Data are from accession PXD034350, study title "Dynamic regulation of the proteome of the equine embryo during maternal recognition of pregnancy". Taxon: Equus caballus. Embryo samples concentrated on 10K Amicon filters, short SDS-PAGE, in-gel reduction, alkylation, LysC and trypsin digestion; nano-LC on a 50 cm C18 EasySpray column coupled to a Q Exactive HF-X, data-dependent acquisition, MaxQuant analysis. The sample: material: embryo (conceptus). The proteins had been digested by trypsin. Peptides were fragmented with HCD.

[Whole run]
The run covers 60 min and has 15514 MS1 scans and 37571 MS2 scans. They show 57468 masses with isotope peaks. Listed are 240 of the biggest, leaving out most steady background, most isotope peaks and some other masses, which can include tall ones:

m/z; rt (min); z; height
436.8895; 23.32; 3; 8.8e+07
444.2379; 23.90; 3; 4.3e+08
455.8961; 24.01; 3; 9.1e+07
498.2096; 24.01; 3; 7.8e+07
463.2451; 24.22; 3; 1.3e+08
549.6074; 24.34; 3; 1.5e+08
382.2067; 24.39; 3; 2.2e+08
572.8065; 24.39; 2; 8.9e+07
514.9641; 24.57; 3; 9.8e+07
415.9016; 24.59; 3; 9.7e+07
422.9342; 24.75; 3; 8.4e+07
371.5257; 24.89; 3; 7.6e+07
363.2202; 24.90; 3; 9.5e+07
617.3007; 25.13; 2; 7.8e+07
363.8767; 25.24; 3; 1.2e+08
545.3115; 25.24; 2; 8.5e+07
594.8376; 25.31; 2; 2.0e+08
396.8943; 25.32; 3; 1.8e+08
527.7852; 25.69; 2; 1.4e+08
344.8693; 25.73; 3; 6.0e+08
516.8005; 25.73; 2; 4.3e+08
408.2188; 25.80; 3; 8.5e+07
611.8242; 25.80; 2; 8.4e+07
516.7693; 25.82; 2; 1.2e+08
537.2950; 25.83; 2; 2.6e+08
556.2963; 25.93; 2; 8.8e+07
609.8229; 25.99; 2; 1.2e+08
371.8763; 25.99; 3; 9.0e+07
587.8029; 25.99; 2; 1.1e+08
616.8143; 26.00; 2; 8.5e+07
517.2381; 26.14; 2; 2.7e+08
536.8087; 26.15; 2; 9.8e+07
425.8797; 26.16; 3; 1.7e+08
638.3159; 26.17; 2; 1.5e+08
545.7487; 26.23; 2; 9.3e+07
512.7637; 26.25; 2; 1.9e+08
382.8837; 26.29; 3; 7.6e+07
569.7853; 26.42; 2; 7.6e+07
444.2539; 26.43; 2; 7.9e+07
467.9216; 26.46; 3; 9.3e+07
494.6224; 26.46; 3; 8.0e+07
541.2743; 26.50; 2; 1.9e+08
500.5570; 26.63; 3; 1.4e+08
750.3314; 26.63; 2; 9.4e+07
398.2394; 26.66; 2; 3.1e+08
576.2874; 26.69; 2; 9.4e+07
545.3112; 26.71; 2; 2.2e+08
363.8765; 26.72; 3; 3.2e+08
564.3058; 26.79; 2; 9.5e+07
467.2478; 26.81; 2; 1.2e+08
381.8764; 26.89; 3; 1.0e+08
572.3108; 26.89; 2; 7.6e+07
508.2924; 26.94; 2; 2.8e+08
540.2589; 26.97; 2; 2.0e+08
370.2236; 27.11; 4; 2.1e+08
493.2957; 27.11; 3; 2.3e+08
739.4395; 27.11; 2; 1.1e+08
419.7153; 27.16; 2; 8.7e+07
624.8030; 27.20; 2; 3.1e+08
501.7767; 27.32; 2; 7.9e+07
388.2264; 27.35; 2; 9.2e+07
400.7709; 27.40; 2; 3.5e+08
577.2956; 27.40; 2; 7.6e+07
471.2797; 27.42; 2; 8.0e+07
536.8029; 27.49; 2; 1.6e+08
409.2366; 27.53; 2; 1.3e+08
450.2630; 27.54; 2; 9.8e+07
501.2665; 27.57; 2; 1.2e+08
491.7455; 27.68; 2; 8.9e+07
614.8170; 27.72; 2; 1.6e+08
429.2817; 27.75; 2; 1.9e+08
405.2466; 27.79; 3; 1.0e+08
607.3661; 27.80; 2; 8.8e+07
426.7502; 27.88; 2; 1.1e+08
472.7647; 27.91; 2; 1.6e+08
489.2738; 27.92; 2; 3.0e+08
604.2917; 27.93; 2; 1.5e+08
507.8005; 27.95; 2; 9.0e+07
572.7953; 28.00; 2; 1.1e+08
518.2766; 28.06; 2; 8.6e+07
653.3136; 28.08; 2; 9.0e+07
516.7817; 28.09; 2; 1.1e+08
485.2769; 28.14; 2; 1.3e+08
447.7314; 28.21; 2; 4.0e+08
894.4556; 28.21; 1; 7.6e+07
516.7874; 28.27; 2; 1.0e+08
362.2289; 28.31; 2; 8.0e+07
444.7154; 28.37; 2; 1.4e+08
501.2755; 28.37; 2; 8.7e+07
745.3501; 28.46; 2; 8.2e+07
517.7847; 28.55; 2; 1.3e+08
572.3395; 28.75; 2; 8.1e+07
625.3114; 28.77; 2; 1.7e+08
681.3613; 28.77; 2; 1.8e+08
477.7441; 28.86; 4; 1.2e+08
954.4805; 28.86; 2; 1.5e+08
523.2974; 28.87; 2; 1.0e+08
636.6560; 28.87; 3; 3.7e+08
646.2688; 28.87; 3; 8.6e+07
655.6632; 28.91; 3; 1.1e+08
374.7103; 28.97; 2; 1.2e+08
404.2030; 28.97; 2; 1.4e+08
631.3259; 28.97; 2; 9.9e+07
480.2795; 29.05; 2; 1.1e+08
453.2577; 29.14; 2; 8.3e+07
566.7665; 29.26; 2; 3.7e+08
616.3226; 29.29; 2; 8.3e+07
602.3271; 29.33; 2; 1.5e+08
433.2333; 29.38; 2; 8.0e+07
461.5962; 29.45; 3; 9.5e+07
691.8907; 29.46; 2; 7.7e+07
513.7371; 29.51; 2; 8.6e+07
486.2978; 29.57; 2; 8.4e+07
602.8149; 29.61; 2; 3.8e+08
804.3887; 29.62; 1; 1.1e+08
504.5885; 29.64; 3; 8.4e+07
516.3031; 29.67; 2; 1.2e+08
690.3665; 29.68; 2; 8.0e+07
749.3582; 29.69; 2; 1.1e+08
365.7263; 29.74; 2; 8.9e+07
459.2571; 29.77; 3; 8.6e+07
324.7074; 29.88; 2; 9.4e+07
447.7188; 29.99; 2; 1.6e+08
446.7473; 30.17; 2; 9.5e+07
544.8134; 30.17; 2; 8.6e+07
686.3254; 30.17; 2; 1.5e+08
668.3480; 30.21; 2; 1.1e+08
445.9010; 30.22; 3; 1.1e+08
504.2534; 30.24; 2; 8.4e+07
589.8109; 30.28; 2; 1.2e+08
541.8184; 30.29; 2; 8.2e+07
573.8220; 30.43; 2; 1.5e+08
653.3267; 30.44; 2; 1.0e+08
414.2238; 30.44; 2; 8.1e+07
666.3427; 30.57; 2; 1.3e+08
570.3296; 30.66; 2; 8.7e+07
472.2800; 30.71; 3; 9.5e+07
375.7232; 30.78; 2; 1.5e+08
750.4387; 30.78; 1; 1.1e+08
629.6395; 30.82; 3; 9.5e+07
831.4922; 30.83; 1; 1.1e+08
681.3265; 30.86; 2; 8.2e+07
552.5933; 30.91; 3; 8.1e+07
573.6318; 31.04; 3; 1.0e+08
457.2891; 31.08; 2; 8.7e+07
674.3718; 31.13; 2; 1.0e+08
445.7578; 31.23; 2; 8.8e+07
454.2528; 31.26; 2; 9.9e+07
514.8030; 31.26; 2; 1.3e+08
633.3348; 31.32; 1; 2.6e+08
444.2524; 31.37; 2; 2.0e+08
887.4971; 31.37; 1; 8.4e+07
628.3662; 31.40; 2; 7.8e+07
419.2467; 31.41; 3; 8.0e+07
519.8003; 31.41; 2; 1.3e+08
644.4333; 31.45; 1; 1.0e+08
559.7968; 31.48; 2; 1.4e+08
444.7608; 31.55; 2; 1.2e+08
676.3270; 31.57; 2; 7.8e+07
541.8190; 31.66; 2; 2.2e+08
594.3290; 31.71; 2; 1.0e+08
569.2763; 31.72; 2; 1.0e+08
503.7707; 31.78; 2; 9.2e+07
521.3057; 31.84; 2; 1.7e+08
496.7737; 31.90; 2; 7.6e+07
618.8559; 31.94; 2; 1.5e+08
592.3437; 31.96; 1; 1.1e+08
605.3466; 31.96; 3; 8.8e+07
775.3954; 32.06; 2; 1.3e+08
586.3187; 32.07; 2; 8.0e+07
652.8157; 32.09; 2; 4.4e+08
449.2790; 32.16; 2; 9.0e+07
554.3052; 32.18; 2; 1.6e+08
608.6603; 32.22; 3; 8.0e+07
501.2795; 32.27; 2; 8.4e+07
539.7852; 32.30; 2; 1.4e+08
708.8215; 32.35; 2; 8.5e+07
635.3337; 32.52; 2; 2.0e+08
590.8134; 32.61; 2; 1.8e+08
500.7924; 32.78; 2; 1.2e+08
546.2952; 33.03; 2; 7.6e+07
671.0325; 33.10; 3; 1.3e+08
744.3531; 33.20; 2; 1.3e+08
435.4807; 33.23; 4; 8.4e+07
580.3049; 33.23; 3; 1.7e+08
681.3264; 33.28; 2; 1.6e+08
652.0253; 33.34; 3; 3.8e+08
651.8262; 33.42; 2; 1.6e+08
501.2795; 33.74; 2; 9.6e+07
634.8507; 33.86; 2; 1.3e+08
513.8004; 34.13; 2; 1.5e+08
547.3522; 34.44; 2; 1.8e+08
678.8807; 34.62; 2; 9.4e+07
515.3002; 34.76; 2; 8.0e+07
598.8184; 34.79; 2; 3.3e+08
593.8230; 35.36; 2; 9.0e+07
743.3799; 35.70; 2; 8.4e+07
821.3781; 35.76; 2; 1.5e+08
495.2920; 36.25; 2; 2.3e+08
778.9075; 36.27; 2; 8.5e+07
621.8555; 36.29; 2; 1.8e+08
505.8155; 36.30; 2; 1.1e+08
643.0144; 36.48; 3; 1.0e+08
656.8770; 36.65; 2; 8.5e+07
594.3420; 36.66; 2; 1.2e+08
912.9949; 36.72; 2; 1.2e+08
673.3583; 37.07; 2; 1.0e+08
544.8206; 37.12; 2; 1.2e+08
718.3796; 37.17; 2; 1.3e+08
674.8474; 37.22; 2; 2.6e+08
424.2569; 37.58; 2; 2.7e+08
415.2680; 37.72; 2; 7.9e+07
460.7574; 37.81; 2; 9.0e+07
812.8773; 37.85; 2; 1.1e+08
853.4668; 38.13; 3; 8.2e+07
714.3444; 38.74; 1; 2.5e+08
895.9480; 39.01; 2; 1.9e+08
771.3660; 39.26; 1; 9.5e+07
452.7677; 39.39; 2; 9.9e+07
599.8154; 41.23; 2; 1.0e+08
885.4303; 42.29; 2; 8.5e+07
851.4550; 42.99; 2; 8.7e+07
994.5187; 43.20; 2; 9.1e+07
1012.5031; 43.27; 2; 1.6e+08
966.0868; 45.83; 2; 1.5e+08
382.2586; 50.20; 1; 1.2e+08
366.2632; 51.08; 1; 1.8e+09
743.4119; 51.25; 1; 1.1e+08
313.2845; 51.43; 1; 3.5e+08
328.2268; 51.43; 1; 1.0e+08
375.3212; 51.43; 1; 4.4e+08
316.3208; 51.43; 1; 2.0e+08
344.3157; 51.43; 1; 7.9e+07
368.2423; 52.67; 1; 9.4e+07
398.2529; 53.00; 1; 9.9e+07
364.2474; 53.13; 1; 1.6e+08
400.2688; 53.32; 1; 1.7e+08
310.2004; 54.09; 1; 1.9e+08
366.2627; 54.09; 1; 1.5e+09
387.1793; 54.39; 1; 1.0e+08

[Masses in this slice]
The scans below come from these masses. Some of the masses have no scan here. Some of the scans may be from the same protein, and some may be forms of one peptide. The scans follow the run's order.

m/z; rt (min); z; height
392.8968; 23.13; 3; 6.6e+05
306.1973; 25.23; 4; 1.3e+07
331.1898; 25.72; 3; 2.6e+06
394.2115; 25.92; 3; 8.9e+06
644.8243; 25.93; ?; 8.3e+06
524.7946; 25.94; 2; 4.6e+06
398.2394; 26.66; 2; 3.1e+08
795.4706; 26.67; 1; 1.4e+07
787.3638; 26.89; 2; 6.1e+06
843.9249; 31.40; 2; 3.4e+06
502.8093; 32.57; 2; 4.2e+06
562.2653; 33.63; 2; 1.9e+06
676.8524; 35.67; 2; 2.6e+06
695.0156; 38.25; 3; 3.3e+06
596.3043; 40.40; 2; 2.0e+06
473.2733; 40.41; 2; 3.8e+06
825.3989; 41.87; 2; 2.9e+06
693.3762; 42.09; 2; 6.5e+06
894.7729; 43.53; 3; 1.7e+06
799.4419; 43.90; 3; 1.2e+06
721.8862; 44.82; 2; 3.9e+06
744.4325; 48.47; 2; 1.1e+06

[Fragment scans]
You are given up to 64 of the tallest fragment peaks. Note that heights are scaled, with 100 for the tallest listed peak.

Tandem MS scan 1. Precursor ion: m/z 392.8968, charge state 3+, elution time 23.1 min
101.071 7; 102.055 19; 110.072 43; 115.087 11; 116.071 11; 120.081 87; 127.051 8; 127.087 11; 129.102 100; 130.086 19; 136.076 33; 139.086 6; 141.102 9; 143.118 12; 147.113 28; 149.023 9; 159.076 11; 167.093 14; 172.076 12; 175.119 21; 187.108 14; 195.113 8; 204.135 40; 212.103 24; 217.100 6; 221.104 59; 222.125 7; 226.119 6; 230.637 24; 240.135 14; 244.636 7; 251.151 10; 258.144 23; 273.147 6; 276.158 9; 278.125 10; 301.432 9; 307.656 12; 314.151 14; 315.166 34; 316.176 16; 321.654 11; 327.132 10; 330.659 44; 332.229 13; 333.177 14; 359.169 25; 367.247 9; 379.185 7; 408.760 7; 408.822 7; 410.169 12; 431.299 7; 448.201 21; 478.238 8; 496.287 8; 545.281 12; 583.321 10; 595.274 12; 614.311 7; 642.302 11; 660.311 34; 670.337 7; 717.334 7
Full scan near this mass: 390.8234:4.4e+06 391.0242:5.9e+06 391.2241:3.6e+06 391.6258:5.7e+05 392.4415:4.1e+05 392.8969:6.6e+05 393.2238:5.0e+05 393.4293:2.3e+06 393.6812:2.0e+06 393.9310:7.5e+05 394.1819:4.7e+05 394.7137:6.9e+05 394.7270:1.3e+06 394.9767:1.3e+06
Assigned peaks: 147.113 is y1 +K, 332.229 is y2 +K[+57.0215], 431.299 is y3 +V, 367.247 is b3 +RPL, 496.287 is b4 +E, 583.321 is b5 +S, 129.102 is y1-H2O, 130.086 is y1-NH3, 175.119 is b3-H2O++, 240.135 is b4-NH3++, 102.055 is imm(E), 136.076 is imm(Y)
First choice: RPLESYVK[+57.0215]K - toss-up
Protein: Polypeptide N-acetylgalactosaminyltransferase (GALNT1, F7BR14), if the peptide is right

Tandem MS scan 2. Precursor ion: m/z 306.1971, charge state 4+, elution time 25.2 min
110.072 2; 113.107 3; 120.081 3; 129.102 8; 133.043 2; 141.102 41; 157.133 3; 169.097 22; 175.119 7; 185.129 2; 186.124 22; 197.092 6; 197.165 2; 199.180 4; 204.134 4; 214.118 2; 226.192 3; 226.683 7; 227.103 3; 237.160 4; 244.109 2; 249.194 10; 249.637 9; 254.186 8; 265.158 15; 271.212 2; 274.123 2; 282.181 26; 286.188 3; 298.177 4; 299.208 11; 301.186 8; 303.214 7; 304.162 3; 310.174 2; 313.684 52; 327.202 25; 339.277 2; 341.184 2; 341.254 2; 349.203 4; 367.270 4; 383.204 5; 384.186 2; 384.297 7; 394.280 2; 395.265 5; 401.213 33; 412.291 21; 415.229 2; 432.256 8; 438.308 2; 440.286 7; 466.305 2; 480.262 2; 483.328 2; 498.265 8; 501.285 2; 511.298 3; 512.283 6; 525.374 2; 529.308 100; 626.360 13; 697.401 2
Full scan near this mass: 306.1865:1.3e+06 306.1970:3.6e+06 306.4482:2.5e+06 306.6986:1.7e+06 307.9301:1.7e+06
Assigned peaks: 303.214 is y2 +RK, 432.256 is y3 +E, 529.308 is y4 +P, 265.158 is y4++, 626.360 is y5 +P, 313.684 is y5++, 697.401 is y6 +A, 349.203 is y6++, 299.208 is b2 +[+57.0215]-IK, 412.291 is b3 +I, 525.374 is b4 +I, 129.102 is y1-H2O, 286.188 is y2-NH3, 415.229 is y3-NH3, 511.298 is y4-H2O, 512.283 is y4-NH3, 282.181 is b2-NH3, 141.102 is b2-H2O++, 394.280 is b3-H2O, 395.265 is b3-NH3, 254.186 is b4-H2O++, 271.212 is a2, 384.297 is a3, 157.133 is int IA-CO, 169.097 is int AP, 185.129 is int IA, 227.103 is int PE, 383.204 is int PER
First choice: [+57.0215]-IKIIAPPERK - toss-up or IK[+57.0215]IIAPPERK - long shot
Too few site-determining ions to place the modification firmly.
Protein: Actin, cytoplasmic 1 (ACTB, P60708), if the peptide is right

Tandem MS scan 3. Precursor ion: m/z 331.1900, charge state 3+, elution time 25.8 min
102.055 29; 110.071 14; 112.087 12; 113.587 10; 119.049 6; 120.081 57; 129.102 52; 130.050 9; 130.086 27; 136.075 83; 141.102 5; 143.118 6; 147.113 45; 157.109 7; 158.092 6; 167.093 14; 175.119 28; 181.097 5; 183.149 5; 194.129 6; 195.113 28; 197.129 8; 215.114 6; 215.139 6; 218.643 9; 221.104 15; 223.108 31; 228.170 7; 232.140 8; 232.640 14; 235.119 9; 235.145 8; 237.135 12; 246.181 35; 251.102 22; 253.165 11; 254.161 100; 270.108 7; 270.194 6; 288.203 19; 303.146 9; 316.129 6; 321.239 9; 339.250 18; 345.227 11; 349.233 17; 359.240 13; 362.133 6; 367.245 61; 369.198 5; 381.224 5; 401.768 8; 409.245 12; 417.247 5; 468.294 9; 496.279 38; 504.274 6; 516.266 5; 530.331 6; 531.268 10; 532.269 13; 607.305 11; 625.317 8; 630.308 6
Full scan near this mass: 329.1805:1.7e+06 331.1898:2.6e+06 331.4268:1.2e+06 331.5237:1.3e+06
Assigned peaks: 147.113 is y1 +K, 246.181 is y2 +V, 409.245 is y3 +Y, 625.317 is y5 +ES, 254.161 is b2 +RP, 367.245 is b3 +L, 129.102 is y1-H2O, 130.086 is y1-NH3, 228.170 is y2-H2O, 607.305 is y5-H2O, 237.135 is b2-NH3, 349.233 is b3-H2O, 175.119 is b3-H2O++, 339.250 is a3, 496.279 is parent++, 223.108 is int SY-CO, 251.102 is int SY, 102.055 is imm(E), 112.087 is imm(R-NH3), 136.075 is imm(Y)
First choice: RPLESYVK - near certain
Protein: Polypeptide N-acetylgalactosaminyltransferase (GALNT1, F7BR14)

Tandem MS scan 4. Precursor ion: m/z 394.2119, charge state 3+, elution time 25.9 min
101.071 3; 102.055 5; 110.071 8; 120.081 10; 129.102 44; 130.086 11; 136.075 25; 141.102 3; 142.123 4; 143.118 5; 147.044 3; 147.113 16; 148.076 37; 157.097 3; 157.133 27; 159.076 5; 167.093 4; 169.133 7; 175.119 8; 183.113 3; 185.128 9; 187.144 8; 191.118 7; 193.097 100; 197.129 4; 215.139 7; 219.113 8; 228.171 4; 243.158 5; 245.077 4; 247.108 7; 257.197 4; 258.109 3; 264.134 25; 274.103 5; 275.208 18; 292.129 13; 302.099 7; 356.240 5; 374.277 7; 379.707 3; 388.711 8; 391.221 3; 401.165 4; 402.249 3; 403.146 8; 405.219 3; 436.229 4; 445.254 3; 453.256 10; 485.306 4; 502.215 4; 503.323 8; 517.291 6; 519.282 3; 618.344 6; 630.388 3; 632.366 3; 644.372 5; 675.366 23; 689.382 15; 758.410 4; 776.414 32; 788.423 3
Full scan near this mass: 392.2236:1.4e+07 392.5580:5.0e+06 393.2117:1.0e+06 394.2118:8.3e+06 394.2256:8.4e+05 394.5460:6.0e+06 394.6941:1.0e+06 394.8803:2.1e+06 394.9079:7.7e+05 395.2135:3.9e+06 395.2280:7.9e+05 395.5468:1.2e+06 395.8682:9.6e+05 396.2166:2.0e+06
Assigned peaks: 175.119 is y1 +R, 675.366 is y5, 776.414 is y6 +T, 388.711 is y6++, 517.291 is y8++ +TR, 405.219 is b3 +FTR, 758.410 is y6-H2O, 379.707 is y6-H2O++, 120.081 is imm(F)
First choice: FTRTC[+57.0215]NILR - very likely
Protein: Hermansky-Pudlak syndrome 5 protein homolog (HPS5, A0A9L0TNL6)

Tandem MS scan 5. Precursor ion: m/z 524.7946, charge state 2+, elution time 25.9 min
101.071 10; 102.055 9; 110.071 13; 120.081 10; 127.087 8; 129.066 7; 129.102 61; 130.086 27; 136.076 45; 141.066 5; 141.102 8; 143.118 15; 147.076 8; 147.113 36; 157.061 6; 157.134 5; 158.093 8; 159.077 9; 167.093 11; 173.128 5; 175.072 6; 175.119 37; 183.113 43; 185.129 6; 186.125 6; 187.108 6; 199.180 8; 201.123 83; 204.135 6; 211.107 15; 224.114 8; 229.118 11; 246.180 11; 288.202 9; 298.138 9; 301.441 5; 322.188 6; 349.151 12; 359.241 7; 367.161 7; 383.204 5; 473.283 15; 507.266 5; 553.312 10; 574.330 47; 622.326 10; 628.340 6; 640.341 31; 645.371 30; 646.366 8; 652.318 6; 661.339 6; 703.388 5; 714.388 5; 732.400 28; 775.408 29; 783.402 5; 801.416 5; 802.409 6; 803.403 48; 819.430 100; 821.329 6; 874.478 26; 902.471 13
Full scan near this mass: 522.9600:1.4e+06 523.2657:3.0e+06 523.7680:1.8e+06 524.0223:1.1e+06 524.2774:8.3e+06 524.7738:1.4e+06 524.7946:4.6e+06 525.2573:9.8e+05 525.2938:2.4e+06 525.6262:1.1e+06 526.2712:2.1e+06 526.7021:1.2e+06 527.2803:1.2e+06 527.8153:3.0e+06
Assigned peaks: 147.113 is y1 +K, 246.180 is y2 +V, 553.312 is b4, 640.341 is b5 +S, 803.403 is b6 +Y, 902.471 is b7 +V, 129.102 is y1-H2O, 130.086 is y1-NH3, 622.326 is b5-H2O, 775.408 is a6, 874.478 is a7, 136.076 is imm(Y)
First choice: RPLE[+57.0215]SYVK - toss-up or [+57.0215]-RPLESYVK - long shot
Too few site-determining ions to place the modification firmly.
Protein: Polypeptide N-acetylgalactosaminyltransferase (GALNT1, F7BR14), if the peptide is right

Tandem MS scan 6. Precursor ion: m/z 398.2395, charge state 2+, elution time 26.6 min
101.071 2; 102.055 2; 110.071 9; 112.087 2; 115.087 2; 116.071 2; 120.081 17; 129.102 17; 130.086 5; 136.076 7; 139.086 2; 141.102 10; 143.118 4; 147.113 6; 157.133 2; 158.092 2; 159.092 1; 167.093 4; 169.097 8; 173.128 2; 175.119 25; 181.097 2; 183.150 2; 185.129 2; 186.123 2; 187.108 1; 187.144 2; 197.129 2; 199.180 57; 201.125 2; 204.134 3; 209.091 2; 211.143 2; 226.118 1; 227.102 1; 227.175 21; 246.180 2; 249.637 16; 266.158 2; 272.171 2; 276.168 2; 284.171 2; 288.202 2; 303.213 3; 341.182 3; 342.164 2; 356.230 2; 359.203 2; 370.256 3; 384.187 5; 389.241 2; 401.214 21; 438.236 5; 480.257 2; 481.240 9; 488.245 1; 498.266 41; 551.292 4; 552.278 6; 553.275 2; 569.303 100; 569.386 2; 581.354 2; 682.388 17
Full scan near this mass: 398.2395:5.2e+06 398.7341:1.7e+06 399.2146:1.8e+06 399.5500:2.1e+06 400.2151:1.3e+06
Assigned peaks: 175.119 is y1 +R, 401.214 is y3 +PE, 498.266 is y4 +P, 249.637 is y4++, 569.303 is y5 +A, 682.388 is y6 +I, 227.175 is b2 +II, 158.092 is y1-NH3, 384.187 is y3-NH3, 480.257 is y4-H2O, 481.240 is y4-NH3, 551.292 is y5-H2O, 552.278 is y5-NH3, 199.180 is a2, 141.102 is int AP-CO, 157.133 is int IA-CO, 169.097 is int AP, 185.129 is int IA, 209.091 is int PE-H2O, 227.102 is int PE, 102.055 is imm(E), 112.087 is imm(R-NH3)
First choice: IIAPPER - near certain
Protein: Actin, cytoplasmic 1 (ACTB, P60708)

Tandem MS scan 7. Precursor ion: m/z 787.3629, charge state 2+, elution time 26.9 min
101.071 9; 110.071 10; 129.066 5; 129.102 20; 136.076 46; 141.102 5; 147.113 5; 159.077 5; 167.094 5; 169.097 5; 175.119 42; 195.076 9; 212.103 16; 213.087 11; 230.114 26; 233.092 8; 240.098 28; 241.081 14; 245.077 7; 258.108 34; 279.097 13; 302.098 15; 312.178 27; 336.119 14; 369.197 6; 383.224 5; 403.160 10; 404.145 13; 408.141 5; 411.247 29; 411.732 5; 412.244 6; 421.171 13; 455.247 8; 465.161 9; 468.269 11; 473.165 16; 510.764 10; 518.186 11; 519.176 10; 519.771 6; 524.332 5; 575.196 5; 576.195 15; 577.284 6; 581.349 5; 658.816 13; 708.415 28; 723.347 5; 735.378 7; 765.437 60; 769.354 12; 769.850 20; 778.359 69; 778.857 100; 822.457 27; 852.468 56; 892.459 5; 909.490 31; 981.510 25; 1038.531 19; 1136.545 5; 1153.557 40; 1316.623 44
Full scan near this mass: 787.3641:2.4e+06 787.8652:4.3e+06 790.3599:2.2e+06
Assigned peaks: nothing assigned
First choice: no reliable match

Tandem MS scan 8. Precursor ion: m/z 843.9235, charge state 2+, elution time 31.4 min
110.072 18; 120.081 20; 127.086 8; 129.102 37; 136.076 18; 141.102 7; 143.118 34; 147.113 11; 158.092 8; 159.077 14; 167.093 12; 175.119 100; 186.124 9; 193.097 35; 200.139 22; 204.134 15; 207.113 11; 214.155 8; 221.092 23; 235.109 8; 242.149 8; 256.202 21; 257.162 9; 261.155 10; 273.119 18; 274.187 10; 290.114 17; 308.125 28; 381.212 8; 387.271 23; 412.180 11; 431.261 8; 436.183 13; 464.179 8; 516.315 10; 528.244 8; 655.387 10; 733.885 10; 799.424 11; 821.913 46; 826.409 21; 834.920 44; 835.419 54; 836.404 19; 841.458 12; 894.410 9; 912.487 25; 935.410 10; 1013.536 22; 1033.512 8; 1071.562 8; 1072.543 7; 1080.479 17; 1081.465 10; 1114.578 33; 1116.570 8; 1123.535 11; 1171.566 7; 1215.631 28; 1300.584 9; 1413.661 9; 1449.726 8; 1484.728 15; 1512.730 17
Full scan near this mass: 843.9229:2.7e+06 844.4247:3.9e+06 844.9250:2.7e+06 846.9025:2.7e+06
Assigned peaks: 175.119 is y1 +R, 274.187 is y2 +V, 387.271 is y3 +I, 516.315 is y4 +E, 733.885 is y12++, 221.092 is b2 +GY, 308.125 is b3 +S, 1300.584 is b11, 1413.661 is b12 +I, 1512.730 is b13 +V, 158.092 is y1-NH3, 257.162 is y2-NH3, 655.387 is y5-NH3, 841.458 is y6-NH3, 912.487 is y7-NH3, 1013.536 is y8-NH3, 1114.578 is y9-NH3, 1215.631 is y10-NH3, 1449.726 is y12-NH3, 290.114 is b3-H2O, 193.097 is a2, 1484.728 is a13, 834.920 is parent-H2O++, 835.419 is parent-NH3++, 207.113 is int SF-CO, 235.109 is int SF, 120.081 is imm(F), 136.076 is imm(Y)
First choice: GYSFTTTAE[+57.0215]REIVR - toss-up
Protein: Actin, cytoplasmic 1 (ACTB, P60708), if the peptide is right

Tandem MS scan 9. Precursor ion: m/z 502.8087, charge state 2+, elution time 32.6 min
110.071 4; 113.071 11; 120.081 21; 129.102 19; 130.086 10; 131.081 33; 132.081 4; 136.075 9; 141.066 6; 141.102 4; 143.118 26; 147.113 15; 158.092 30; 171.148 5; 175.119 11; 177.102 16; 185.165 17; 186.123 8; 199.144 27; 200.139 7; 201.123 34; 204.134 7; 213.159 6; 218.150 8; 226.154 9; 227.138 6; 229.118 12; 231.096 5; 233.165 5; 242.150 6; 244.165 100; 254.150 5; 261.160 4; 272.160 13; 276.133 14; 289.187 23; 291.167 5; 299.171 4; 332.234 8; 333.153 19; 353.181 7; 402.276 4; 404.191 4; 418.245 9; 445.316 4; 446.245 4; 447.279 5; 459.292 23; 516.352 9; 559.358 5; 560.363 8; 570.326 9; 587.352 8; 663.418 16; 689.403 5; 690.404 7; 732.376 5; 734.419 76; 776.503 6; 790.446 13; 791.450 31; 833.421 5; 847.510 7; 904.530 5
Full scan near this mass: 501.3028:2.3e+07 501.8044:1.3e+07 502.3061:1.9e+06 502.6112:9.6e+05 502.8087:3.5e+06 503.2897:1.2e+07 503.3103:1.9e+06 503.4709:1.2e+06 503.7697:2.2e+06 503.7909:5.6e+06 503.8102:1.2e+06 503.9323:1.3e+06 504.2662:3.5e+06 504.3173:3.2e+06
Assigned peaks: 147.113 is y1 +K, 332.234 is y2 +K[+57.0215], 445.316 is y3 +I, 516.352 is y4 +A, 663.418 is y5 +F, 776.503 is y6 +I, 229.118 is b2 +DI, 129.102 is y1-H2O, 130.086 is y1-NH3, 201.123 is a2, 120.081 is imm(F)
First choice: DIIFAIK[+57.0215]K - likely
Protein: Pyruvate dehydrogenase E1 component subunit beta (PDHB, A0A9L0THY9), if the peptide is right

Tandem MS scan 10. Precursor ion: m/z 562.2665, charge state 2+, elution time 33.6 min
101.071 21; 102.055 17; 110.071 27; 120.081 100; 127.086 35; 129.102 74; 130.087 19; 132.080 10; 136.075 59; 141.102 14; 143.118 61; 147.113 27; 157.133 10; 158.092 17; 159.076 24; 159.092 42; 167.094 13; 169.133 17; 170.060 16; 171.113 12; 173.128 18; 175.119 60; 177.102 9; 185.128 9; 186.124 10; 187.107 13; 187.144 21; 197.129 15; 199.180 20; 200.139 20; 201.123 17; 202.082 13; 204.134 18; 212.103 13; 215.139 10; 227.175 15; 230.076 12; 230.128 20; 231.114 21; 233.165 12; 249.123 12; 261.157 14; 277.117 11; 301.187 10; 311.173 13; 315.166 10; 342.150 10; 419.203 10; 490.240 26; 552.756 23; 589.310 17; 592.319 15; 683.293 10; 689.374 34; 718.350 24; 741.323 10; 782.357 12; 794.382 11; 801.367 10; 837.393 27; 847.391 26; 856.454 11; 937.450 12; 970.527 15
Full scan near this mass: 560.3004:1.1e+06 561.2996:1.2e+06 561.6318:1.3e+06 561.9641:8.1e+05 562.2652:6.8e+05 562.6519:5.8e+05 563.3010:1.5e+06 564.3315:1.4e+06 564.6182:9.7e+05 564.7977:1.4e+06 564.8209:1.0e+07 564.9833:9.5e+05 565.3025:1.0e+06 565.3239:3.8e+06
Assigned peaks: 175.119 is y1 +R, 490.240 is y3 +WE, 589.310 is y4 +V, 718.350 is y5 +E, 847.391 is y6 +E, 158.092 is y1-NH3, 101.071 is a1, 552.756 is parent-H2O++, 102.055 is imm(E), 120.081 is imm(F), 159.092 is imm(W)
First choice: QFEEVWER as its M+1 isotope - near certain
Protein: Unconventional myosin-VI (MYO6, A0A9L0SQC2)

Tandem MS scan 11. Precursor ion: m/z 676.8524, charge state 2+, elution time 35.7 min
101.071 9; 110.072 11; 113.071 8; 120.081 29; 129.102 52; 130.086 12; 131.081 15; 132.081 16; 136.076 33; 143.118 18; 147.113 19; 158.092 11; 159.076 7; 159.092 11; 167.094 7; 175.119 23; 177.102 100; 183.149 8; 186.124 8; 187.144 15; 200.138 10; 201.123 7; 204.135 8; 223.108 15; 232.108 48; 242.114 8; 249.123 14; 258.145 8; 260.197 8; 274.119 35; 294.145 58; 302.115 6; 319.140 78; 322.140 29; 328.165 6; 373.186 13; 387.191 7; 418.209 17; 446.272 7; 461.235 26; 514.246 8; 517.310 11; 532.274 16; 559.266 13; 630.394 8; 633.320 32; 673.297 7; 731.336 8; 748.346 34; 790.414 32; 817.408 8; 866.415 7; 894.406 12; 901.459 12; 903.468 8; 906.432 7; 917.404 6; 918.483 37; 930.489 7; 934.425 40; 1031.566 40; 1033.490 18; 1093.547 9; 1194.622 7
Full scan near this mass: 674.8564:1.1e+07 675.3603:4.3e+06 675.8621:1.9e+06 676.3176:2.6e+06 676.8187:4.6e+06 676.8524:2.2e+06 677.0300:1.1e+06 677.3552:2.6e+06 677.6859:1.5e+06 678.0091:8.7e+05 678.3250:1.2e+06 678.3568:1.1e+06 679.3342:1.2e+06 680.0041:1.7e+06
Assigned peaks: 175.119 is y1 +R, 446.272 is y4 +AIS, 517.310 is y5 +A, 630.394 is y6 +I, 918.483 is y8 +QC[+57.0215], 1031.566 is y9 +I, 1194.622 is y10 +Y, 159.076 is b1 +[+57.0215]-T, 322.140 is b2 +Y, 158.092 is y1-NH3, 901.459 is y8-NH3, 131.081 is a1, 294.145 is a2, 101.071 is imm(Q), 136.076 is imm(Y)
First choice: [+57.0215]-TYIQC[+57.0215]IAAISR - likely
Protein: Cullin associated and neddylation dissociated 1 (CAND1, A0A9L0SMI3), if the peptide is right

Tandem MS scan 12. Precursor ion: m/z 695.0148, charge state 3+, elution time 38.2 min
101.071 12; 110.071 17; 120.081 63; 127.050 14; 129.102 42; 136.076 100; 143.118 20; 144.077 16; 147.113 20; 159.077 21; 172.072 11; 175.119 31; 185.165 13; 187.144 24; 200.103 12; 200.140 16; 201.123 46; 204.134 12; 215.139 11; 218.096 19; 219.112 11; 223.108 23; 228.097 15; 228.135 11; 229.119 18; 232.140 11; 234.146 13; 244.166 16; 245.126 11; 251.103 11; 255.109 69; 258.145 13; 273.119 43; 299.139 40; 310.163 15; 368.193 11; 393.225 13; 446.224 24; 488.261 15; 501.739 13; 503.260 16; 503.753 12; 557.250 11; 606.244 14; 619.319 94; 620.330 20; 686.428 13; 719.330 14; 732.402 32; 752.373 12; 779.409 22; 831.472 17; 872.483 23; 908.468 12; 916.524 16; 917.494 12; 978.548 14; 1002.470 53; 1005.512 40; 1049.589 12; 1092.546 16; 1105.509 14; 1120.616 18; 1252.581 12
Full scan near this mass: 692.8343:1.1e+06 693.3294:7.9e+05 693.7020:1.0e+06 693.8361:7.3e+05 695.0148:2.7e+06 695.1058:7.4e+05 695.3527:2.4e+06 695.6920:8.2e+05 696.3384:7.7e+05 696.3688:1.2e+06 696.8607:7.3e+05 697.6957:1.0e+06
Assigned peaks: 175.119 is y1 +R, 393.225 is y3 +FA, 619.319 is y5 +PE, 310.163 is y5++, 732.402 is y6 +L, 831.472 is y7 +V, 978.548 is y8 +F, 1049.589 is y9 +A, 1120.616 is y10 +A, 1105.509 is b10, 1252.581 is b11 +F, 299.139 is a2, 255.109 is int NSA-H2O, 258.145 is int SAV, 273.119 is int NSA, 101.071 is imm(Q), 110.071 is imm(H), 120.081 is imm(F), 136.076 is imm(Y)
First choice: YYNSAVHQAAFVLPEFAR - very likely
Protein: Spermidine synthase (SRM, A0A9L0TT57)

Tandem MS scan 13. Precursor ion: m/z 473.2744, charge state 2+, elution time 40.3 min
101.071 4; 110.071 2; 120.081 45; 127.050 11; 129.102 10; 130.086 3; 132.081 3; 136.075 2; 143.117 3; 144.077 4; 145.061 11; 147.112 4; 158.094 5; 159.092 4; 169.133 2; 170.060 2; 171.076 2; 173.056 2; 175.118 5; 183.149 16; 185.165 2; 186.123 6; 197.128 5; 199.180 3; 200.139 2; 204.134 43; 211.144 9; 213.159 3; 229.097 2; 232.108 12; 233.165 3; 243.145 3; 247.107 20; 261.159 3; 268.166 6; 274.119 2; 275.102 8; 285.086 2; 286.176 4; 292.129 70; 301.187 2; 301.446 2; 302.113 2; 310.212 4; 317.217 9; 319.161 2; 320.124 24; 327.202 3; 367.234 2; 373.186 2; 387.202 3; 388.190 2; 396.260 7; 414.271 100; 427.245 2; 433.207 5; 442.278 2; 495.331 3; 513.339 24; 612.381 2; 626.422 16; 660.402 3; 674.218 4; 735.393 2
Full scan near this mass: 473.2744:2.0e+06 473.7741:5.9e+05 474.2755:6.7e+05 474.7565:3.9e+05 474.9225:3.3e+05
Assigned peaks: 147.112 is y1 +K, 204.134 is y2 +G, 317.217 is y3 +I, 414.271 is y4 +P, 513.339 is y5 +V, 626.422 is y6 +L, 173.056 is b1 +[+57.0215]-D, 320.124 is b2 +F, 433.207 is b3 +L, 129.102 is y1-H2O, 130.086 is y1-NH3, 186.123 is y2-H2O, 396.260 is y4-H2O, 302.113 is b2-H2O, 145.061 is a1, 292.129 is a2, 169.133 is int VP-CO, 183.149 is int PI-CO, 185.165 is int LV-CO, 197.128 is int VP, 211.144 is int PI, 213.159 is int LV, 233.165 is int FL-CO, 261.159 is int FL, 268.166 is int PIG, 310.212 is int LVP, 367.234 is int VPIG, 120.081 is imm(F)
First choice: [+57.0215]-DFLVPIGK - likely or D[+57.0215]FLVPIGK - long shot
Too few site-determining ions to place the modification firmly.
Protein: Pyruvate dehydrogenase E1 component subunit beta (PDHB, A0A9L0THY9)

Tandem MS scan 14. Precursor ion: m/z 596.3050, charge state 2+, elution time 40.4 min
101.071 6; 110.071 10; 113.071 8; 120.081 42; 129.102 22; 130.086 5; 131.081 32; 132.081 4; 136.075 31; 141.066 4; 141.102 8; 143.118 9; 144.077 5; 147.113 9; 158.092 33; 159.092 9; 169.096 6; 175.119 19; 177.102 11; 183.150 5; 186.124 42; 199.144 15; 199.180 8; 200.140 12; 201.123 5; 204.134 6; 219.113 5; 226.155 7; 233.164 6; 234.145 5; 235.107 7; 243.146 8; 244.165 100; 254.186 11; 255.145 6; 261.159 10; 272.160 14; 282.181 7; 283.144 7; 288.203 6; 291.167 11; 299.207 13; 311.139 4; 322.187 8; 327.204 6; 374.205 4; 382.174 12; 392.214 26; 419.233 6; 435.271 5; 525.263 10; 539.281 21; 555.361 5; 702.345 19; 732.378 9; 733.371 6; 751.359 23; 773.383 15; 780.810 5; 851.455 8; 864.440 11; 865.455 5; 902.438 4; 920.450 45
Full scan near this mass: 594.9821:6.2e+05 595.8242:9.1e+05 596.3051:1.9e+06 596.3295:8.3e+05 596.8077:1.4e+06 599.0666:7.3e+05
Assigned peaks: 147.113 is y1 +K, 234.145 is y2 +S, 291.167 is y3 +G, 392.214 is y4 +T, 539.281 is y5 +F, 702.345 is y6 +Y, 773.383 is y7 +A, 920.450 is y8 +F, 272.160 is b2 +[+57.0215]-TI, 419.233 is b3 +F, 129.102 is y1-H2O, 130.086 is y1-NH3, 374.205 is y4-H2O, 902.438 is y8-H2O, 131.081 is a1, 244.165 is a2, 219.113 is int FA, 233.164 is int IF-CO, 235.107 is int AY, 261.159 is int IF, 283.144 is int YF-CO, 311.139 is int YF, 382.174 is int FAY, 120.081 is imm(F), 136.075 is imm(Y)
First choice: [+57.0215]-TIFAYFTGSK - toss-up
Protein: Thioredoxin domain-containing protein 17 (TXNDC17, A0A9L0RY71), if the peptide is right

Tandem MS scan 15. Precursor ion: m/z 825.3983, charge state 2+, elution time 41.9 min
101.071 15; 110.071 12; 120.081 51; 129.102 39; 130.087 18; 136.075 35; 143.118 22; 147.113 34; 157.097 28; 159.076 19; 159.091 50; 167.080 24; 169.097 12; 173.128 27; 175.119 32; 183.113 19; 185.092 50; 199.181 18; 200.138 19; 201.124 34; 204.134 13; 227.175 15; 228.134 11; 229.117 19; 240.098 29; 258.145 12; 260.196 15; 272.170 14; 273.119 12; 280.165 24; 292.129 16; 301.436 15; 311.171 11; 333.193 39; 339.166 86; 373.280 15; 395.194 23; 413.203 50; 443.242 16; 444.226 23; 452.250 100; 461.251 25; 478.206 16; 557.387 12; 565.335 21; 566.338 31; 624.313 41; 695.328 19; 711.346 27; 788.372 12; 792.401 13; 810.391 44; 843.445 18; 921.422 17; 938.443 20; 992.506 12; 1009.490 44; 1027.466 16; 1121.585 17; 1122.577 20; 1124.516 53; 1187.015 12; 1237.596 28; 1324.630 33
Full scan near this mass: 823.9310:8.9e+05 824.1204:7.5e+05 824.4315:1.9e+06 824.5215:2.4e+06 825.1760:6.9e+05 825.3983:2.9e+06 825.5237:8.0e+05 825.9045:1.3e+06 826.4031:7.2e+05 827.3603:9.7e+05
Assigned peaks: 147.113 is y1 +K, 333.193 is y2 +W, 461.251 is y3 +Q, 624.313 is y4 +Y, 810.391 is y5 +W, 938.443 is y6 +Q, 1009.490 is y7 +A, 1124.516 is y8 +D, 1237.596 is y9 +L, 1324.630 is y10 +S, 711.346 is y11++ +P, 229.117 is b2 +LD, 413.203 is b4 +PS, 129.102 is y1-H2O, 130.087 is y1-NH3, 443.242 is y3-H2O, 444.226 is y3-NH3, 921.422 is y6-NH3, 395.194 is b4-H2O, 201.124 is a2, 478.206 is int QWY, 101.071 is imm(Q), 136.075 is imm(Y), 159.091 is imm(W)
First choice: LDPSLDAQWYQWK - near certain
Protein: Cathepsin V (CTSV, F7BPX8)

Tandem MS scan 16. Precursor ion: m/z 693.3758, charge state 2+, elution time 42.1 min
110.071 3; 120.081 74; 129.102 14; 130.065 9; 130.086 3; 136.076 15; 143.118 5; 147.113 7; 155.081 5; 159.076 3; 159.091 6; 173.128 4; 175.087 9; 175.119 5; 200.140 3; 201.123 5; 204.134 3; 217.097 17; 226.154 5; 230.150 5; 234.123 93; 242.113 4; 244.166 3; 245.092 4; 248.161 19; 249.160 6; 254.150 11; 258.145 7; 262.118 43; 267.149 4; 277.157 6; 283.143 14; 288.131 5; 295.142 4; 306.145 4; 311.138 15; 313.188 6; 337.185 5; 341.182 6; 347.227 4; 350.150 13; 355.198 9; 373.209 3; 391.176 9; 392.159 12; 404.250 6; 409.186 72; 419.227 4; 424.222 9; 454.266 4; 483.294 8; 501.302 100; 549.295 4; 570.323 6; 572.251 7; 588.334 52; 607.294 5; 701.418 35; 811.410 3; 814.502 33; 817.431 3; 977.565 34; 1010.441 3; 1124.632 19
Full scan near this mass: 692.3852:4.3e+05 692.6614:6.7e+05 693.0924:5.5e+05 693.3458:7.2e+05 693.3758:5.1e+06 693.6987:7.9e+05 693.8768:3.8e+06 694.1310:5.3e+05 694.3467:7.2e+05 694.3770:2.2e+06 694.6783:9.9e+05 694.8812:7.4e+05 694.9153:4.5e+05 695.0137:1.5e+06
Assigned peaks: 147.113 is y1 +K, 248.161 is y2 +T, 347.227 is y3 +V, 404.250 is y4 +G, 501.302 is y5 +P, 588.334 is y6 +S, 701.418 is y7 +I, 814.502 is y8 +I, 977.565 is y9 +Y, 1124.632 is y10 +F, 262.118 is b2 +NF, 409.186 is b3 +F, 572.251 is b4 +Y, 129.102 is y1-H2O, 130.086 is y1-NH3, 230.150 is y2-H2O, 483.294 is y5-H2O, 570.323 is y6-H2O, 245.092 is b2-NH3, 391.176 is b3-H2O, 392.159 is b3-NH3, 234.123 is a2, 155.081 is int PG, 173.128 is int IS-CO, 201.123 is int IS, 242.113 is int SPG, 254.150 is int PGV, 258.145 is int GVT, 267.149 is int FF-CO, 283.143 is int FY-CO, 295.142 is int FF, 311.138 is int FY, 341.182 is int SPGV, 355.198 is int ISPG, 424.222 is int FYI, 120.081 is imm(F), 136.076 is imm(Y)
First choice: NFFYIISPGVTK - near certain
Protein: Polypeptide N-acetylgalactosaminyltransferase (GALNT1, F7BR14)

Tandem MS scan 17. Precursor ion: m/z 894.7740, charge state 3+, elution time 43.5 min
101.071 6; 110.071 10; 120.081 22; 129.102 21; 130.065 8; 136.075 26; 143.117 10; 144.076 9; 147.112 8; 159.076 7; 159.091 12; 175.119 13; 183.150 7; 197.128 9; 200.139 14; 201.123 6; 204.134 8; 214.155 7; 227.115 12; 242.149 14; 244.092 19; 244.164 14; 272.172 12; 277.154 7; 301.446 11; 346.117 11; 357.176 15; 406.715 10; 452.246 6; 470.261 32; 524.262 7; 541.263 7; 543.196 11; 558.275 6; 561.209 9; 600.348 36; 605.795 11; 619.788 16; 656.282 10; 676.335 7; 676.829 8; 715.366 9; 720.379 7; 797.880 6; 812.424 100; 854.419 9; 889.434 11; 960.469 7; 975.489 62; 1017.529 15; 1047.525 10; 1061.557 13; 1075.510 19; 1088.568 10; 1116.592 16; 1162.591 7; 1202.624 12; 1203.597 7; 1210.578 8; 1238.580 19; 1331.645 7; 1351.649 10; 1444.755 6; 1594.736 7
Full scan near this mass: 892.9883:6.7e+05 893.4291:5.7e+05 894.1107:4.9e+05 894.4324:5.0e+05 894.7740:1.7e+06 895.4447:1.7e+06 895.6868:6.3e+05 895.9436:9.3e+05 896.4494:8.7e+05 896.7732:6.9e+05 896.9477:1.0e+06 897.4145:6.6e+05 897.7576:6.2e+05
Assigned peaks: 175.119 is y1 +R, 272.172 is y2 +P, 600.348 is y5 +SQI, 715.366 is y6 +D, 812.424 is y7 +P, 406.715 is y7++, 975.489 is y8 +Y, 1088.568 is y9 +I, 1202.624 is y10 +N, 1331.645 is y11 +E, 1444.755 is y12 +L, 242.149 is b2 +LQ, 558.275 is b4 +C[+57.0215]R, 889.434 is b7 +PFS, 1075.510 is b8 +W, 1238.580 is b9 +Y, 619.788 is b9++, 1351.649 is b10 +L, 676.335 is b10++, 1594.736 is b12 +EN, 797.880 is b12++, 854.419 is b13++ +I, 541.263 is b4-NH3, 214.155 is a2, 1210.578 is a9, 244.092 is int EN, 277.154 is int YL, 357.176 is int LEN, 470.261 is int LENI, 101.071 is imm(Q), 120.081 is imm(F), 136.075 is imm(Y), 159.091 is imm(W)
First choice: LQC[+57.0215]RPFSWYLENIYPDSQIPR - near certain
Protein: Polypeptide N-acetylgalactosaminyltransferase (GALNT1, F7BR14)

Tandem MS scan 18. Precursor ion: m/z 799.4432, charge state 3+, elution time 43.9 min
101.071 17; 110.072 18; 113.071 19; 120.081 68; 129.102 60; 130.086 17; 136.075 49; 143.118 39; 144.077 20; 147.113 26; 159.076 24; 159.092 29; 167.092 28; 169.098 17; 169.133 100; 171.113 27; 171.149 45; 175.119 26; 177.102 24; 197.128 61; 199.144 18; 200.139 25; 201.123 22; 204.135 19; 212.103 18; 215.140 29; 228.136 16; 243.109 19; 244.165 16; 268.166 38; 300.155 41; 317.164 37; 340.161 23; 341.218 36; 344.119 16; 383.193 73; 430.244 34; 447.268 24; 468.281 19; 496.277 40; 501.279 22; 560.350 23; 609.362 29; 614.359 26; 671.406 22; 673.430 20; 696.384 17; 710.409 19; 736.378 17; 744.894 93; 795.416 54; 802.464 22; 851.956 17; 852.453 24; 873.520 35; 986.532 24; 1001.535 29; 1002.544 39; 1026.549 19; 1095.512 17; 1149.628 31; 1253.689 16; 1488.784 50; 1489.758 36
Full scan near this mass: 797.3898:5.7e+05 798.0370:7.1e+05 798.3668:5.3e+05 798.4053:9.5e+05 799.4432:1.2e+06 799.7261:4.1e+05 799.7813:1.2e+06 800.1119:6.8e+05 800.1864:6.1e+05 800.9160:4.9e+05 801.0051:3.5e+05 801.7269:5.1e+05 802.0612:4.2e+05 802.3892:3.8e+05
Assigned peaks: 147.113 is y1 +K, 447.268 is y4 +SGR, 560.350 is y5 +L, 673.430 is y6 +L, 873.520 is y8 +AE, 1149.628 is y10 +FE, 1488.784 is y13 +PNQ, 744.894 is y13++, 795.416 is y14++ +T, 851.956 is y15++ +I, 1001.535 is y18++ +ADI, 199.144 is b2 +VV, 129.102 is y1-H2O, 130.086 is y1-NH3, 430.244 is y4-NH3, 736.378 is y13-NH3++, 171.149 is a2, 268.166 is int PVA, 300.155 is int ADI, 340.161 is int PNQ, 383.193 is int PVAD, 496.277 is int PVADI, 609.362 is int PVADII, 101.071 is imm(Q), 120.081 is imm(F), 852.453 is y15++ iso1
First choice: VVPVADIITPNQFEAELLSGRK - near certain
Protein: Pyridoxal kinase (PDXK, A0A9L0T5A6)

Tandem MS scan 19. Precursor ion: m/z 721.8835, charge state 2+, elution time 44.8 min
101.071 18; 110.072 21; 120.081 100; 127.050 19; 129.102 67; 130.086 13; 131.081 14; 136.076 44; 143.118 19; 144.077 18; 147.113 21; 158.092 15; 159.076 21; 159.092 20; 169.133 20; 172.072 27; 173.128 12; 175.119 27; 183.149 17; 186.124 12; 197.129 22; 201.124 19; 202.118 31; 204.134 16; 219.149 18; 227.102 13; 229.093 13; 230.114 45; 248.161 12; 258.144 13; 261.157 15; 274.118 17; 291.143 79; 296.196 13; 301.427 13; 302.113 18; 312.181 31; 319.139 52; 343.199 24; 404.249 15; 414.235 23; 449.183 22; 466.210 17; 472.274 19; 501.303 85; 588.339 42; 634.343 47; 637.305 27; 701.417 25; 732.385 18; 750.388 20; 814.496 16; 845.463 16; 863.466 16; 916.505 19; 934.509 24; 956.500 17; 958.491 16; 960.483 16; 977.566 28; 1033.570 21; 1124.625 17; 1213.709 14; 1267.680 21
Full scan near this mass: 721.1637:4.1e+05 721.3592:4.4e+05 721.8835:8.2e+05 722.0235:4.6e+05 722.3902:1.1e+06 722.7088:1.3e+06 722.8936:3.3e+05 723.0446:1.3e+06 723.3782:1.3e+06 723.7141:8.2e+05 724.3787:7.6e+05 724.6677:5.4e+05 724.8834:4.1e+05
Relative to scan 16, the neutral mass is about 57.02 Da heavier. Shared peaks include that scan's y2, y4, y5, y6, y7, y8, y9 and y10. Moved by the same mass: that scan's b2 to 319.139, b3 to 466.210.
Assigned peaks: 147.113 is y1 +K, 248.161 is y2 +T, 404.249 is y4 +GV, 501.303 is y5 +P, 588.339 is y6 +S, 701.417 is y7 +I, 814.496 is y8 +I, 977.566 is y9 +Y, 1124.625 is y10 +F, 172.072 is b1 +[+57.0215]-N, 319.139 is b2 +F, 466.210 is b3 +F, 129.102 is y1-H2O, 130.086 is y1-NH3, 302.113 is b2-NH3, 449.183 is b3-NH3, 144.077 is a1, 291.143 is a2, 173.128 is int IS-CO, 201.124 is int IS, 258.144 is int GVT, 120.081 is imm(F), 136.076 is imm(Y)
First choice: [+57.0215]-NFFYIISPGVTK - likely
Protein: Polypeptide N-acetylgalactosaminyltransferase (GALNT1, F7BR14), if the peptide is right

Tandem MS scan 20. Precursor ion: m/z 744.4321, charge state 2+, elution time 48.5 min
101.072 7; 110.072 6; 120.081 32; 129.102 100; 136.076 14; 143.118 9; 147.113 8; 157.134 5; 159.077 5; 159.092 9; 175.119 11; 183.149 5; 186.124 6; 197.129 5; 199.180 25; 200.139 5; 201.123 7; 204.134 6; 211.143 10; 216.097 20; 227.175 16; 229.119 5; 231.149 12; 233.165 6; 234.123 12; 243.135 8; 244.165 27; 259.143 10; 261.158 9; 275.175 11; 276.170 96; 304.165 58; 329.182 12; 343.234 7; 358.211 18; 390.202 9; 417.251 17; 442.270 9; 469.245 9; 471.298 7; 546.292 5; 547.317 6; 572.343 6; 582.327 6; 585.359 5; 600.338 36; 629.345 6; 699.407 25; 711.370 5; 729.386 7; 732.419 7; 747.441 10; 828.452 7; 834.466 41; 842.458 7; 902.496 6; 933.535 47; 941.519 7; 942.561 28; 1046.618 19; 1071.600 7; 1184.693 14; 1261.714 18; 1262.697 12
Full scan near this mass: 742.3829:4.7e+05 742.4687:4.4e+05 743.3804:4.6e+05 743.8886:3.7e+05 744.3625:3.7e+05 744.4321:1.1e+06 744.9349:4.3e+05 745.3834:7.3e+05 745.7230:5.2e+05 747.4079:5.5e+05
Assigned peaks: 147.113 is y1 +K, 244.165 is y2 +P, 343.234 is y3 +V, 585.359 is y5 +LE, 942.561 is y8 +PLF, 1071.600 is y9 +E, 1184.693 is y10 +L, 304.165 is b2 +[+57.0215]-VF, 417.251 is b3 +L, 546.292 is b4 +E, 129.102 is a1, 276.170 is a2, 183.149 is int PL-CO, 197.129 is int VP, 201.123 is int EV-CO, 211.143 is int PL, 229.119 is int EV, 233.165 is int FL-CO, 243.135 is int LE, 261.158 is int FL, 358.211 is int PLF, 390.202 is int FLE, 471.298 is int PLFL, 600.338 is int PLFLE, 699.407 is int PLFLEV, 120.081 is imm(F)
First choice: [+57.0215]-VFLEPLFLEVPK - likely
Protein: Cathepsin V (CTSV, F7BPX8), if the peptide is right

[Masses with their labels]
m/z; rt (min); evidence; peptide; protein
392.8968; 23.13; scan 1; RPLESYVK[+57.0215]K (only a guess); GALNT1, if the peptide is right
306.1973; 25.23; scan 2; [+57.0215]-IKIIAPPERK (only a guess); ACTB, if the peptide is right
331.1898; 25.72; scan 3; RPLESYVK; GALNT1
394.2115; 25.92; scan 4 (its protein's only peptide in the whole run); FTRTC[+57.0215]NILR; HPS5 (rests on one peptide)
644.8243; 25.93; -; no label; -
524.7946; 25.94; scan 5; RPLE[+57.0215]SYVK (only a guess); GALNT1, if the peptide is right
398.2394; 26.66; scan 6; IIAPPER; ACTB
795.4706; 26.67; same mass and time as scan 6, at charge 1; IIAPPER; ACTB
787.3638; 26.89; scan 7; no label; -
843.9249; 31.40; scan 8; GYSFTTTAE[+57.0215]REIVR (only a guess); ACTB, if the peptide is right
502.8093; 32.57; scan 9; DIIFAIK[+57.0215]K (uncertain); PDHB, if the peptide is right
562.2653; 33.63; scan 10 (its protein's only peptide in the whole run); QFEEVWER as its M+1 isotope; MYO6 (rests on one peptide)
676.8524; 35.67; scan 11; [+57.0215]-TYIQC[+57.0215]IAAISR (uncertain); CAND1, if the peptide is right
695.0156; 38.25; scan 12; YYNSAVHQAAFVLPEFAR; SRM
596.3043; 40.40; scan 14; [+57.0215]-TIFAYFTGSK (uncertain); TXNDC17, if the peptide is right
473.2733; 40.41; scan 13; [+57.0215]-DFLVPIGK (site uncertain); PDHB
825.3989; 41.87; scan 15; LDPSLDAQWYQWK; CTSV
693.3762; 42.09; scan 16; NFFYIISPGVTK; GALNT1
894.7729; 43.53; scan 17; LQC[+57.0215]RPFSWYLENIYPDSQIPR; GALNT1
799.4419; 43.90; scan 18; VVPVADIITPNQFEAELLSGRK; PDXK
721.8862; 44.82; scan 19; [+57.0215]-NFFYIISPGVTK (uncertain); GALNT1, if the peptide is right
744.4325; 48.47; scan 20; [+57.0215]-VFLEPLFLEVPK (uncertain); CTSV, if the peptide is right

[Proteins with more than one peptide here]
- Scans 3, 16 and 17: 3 peptides of Polypeptide N-acetylgalactosaminyltransferase (GALNT1, F7BR14). These scans cover residues 165-172, 379-390 and 406-426 of its 559 residues. Scans 1, 5 and 19 may belong here too.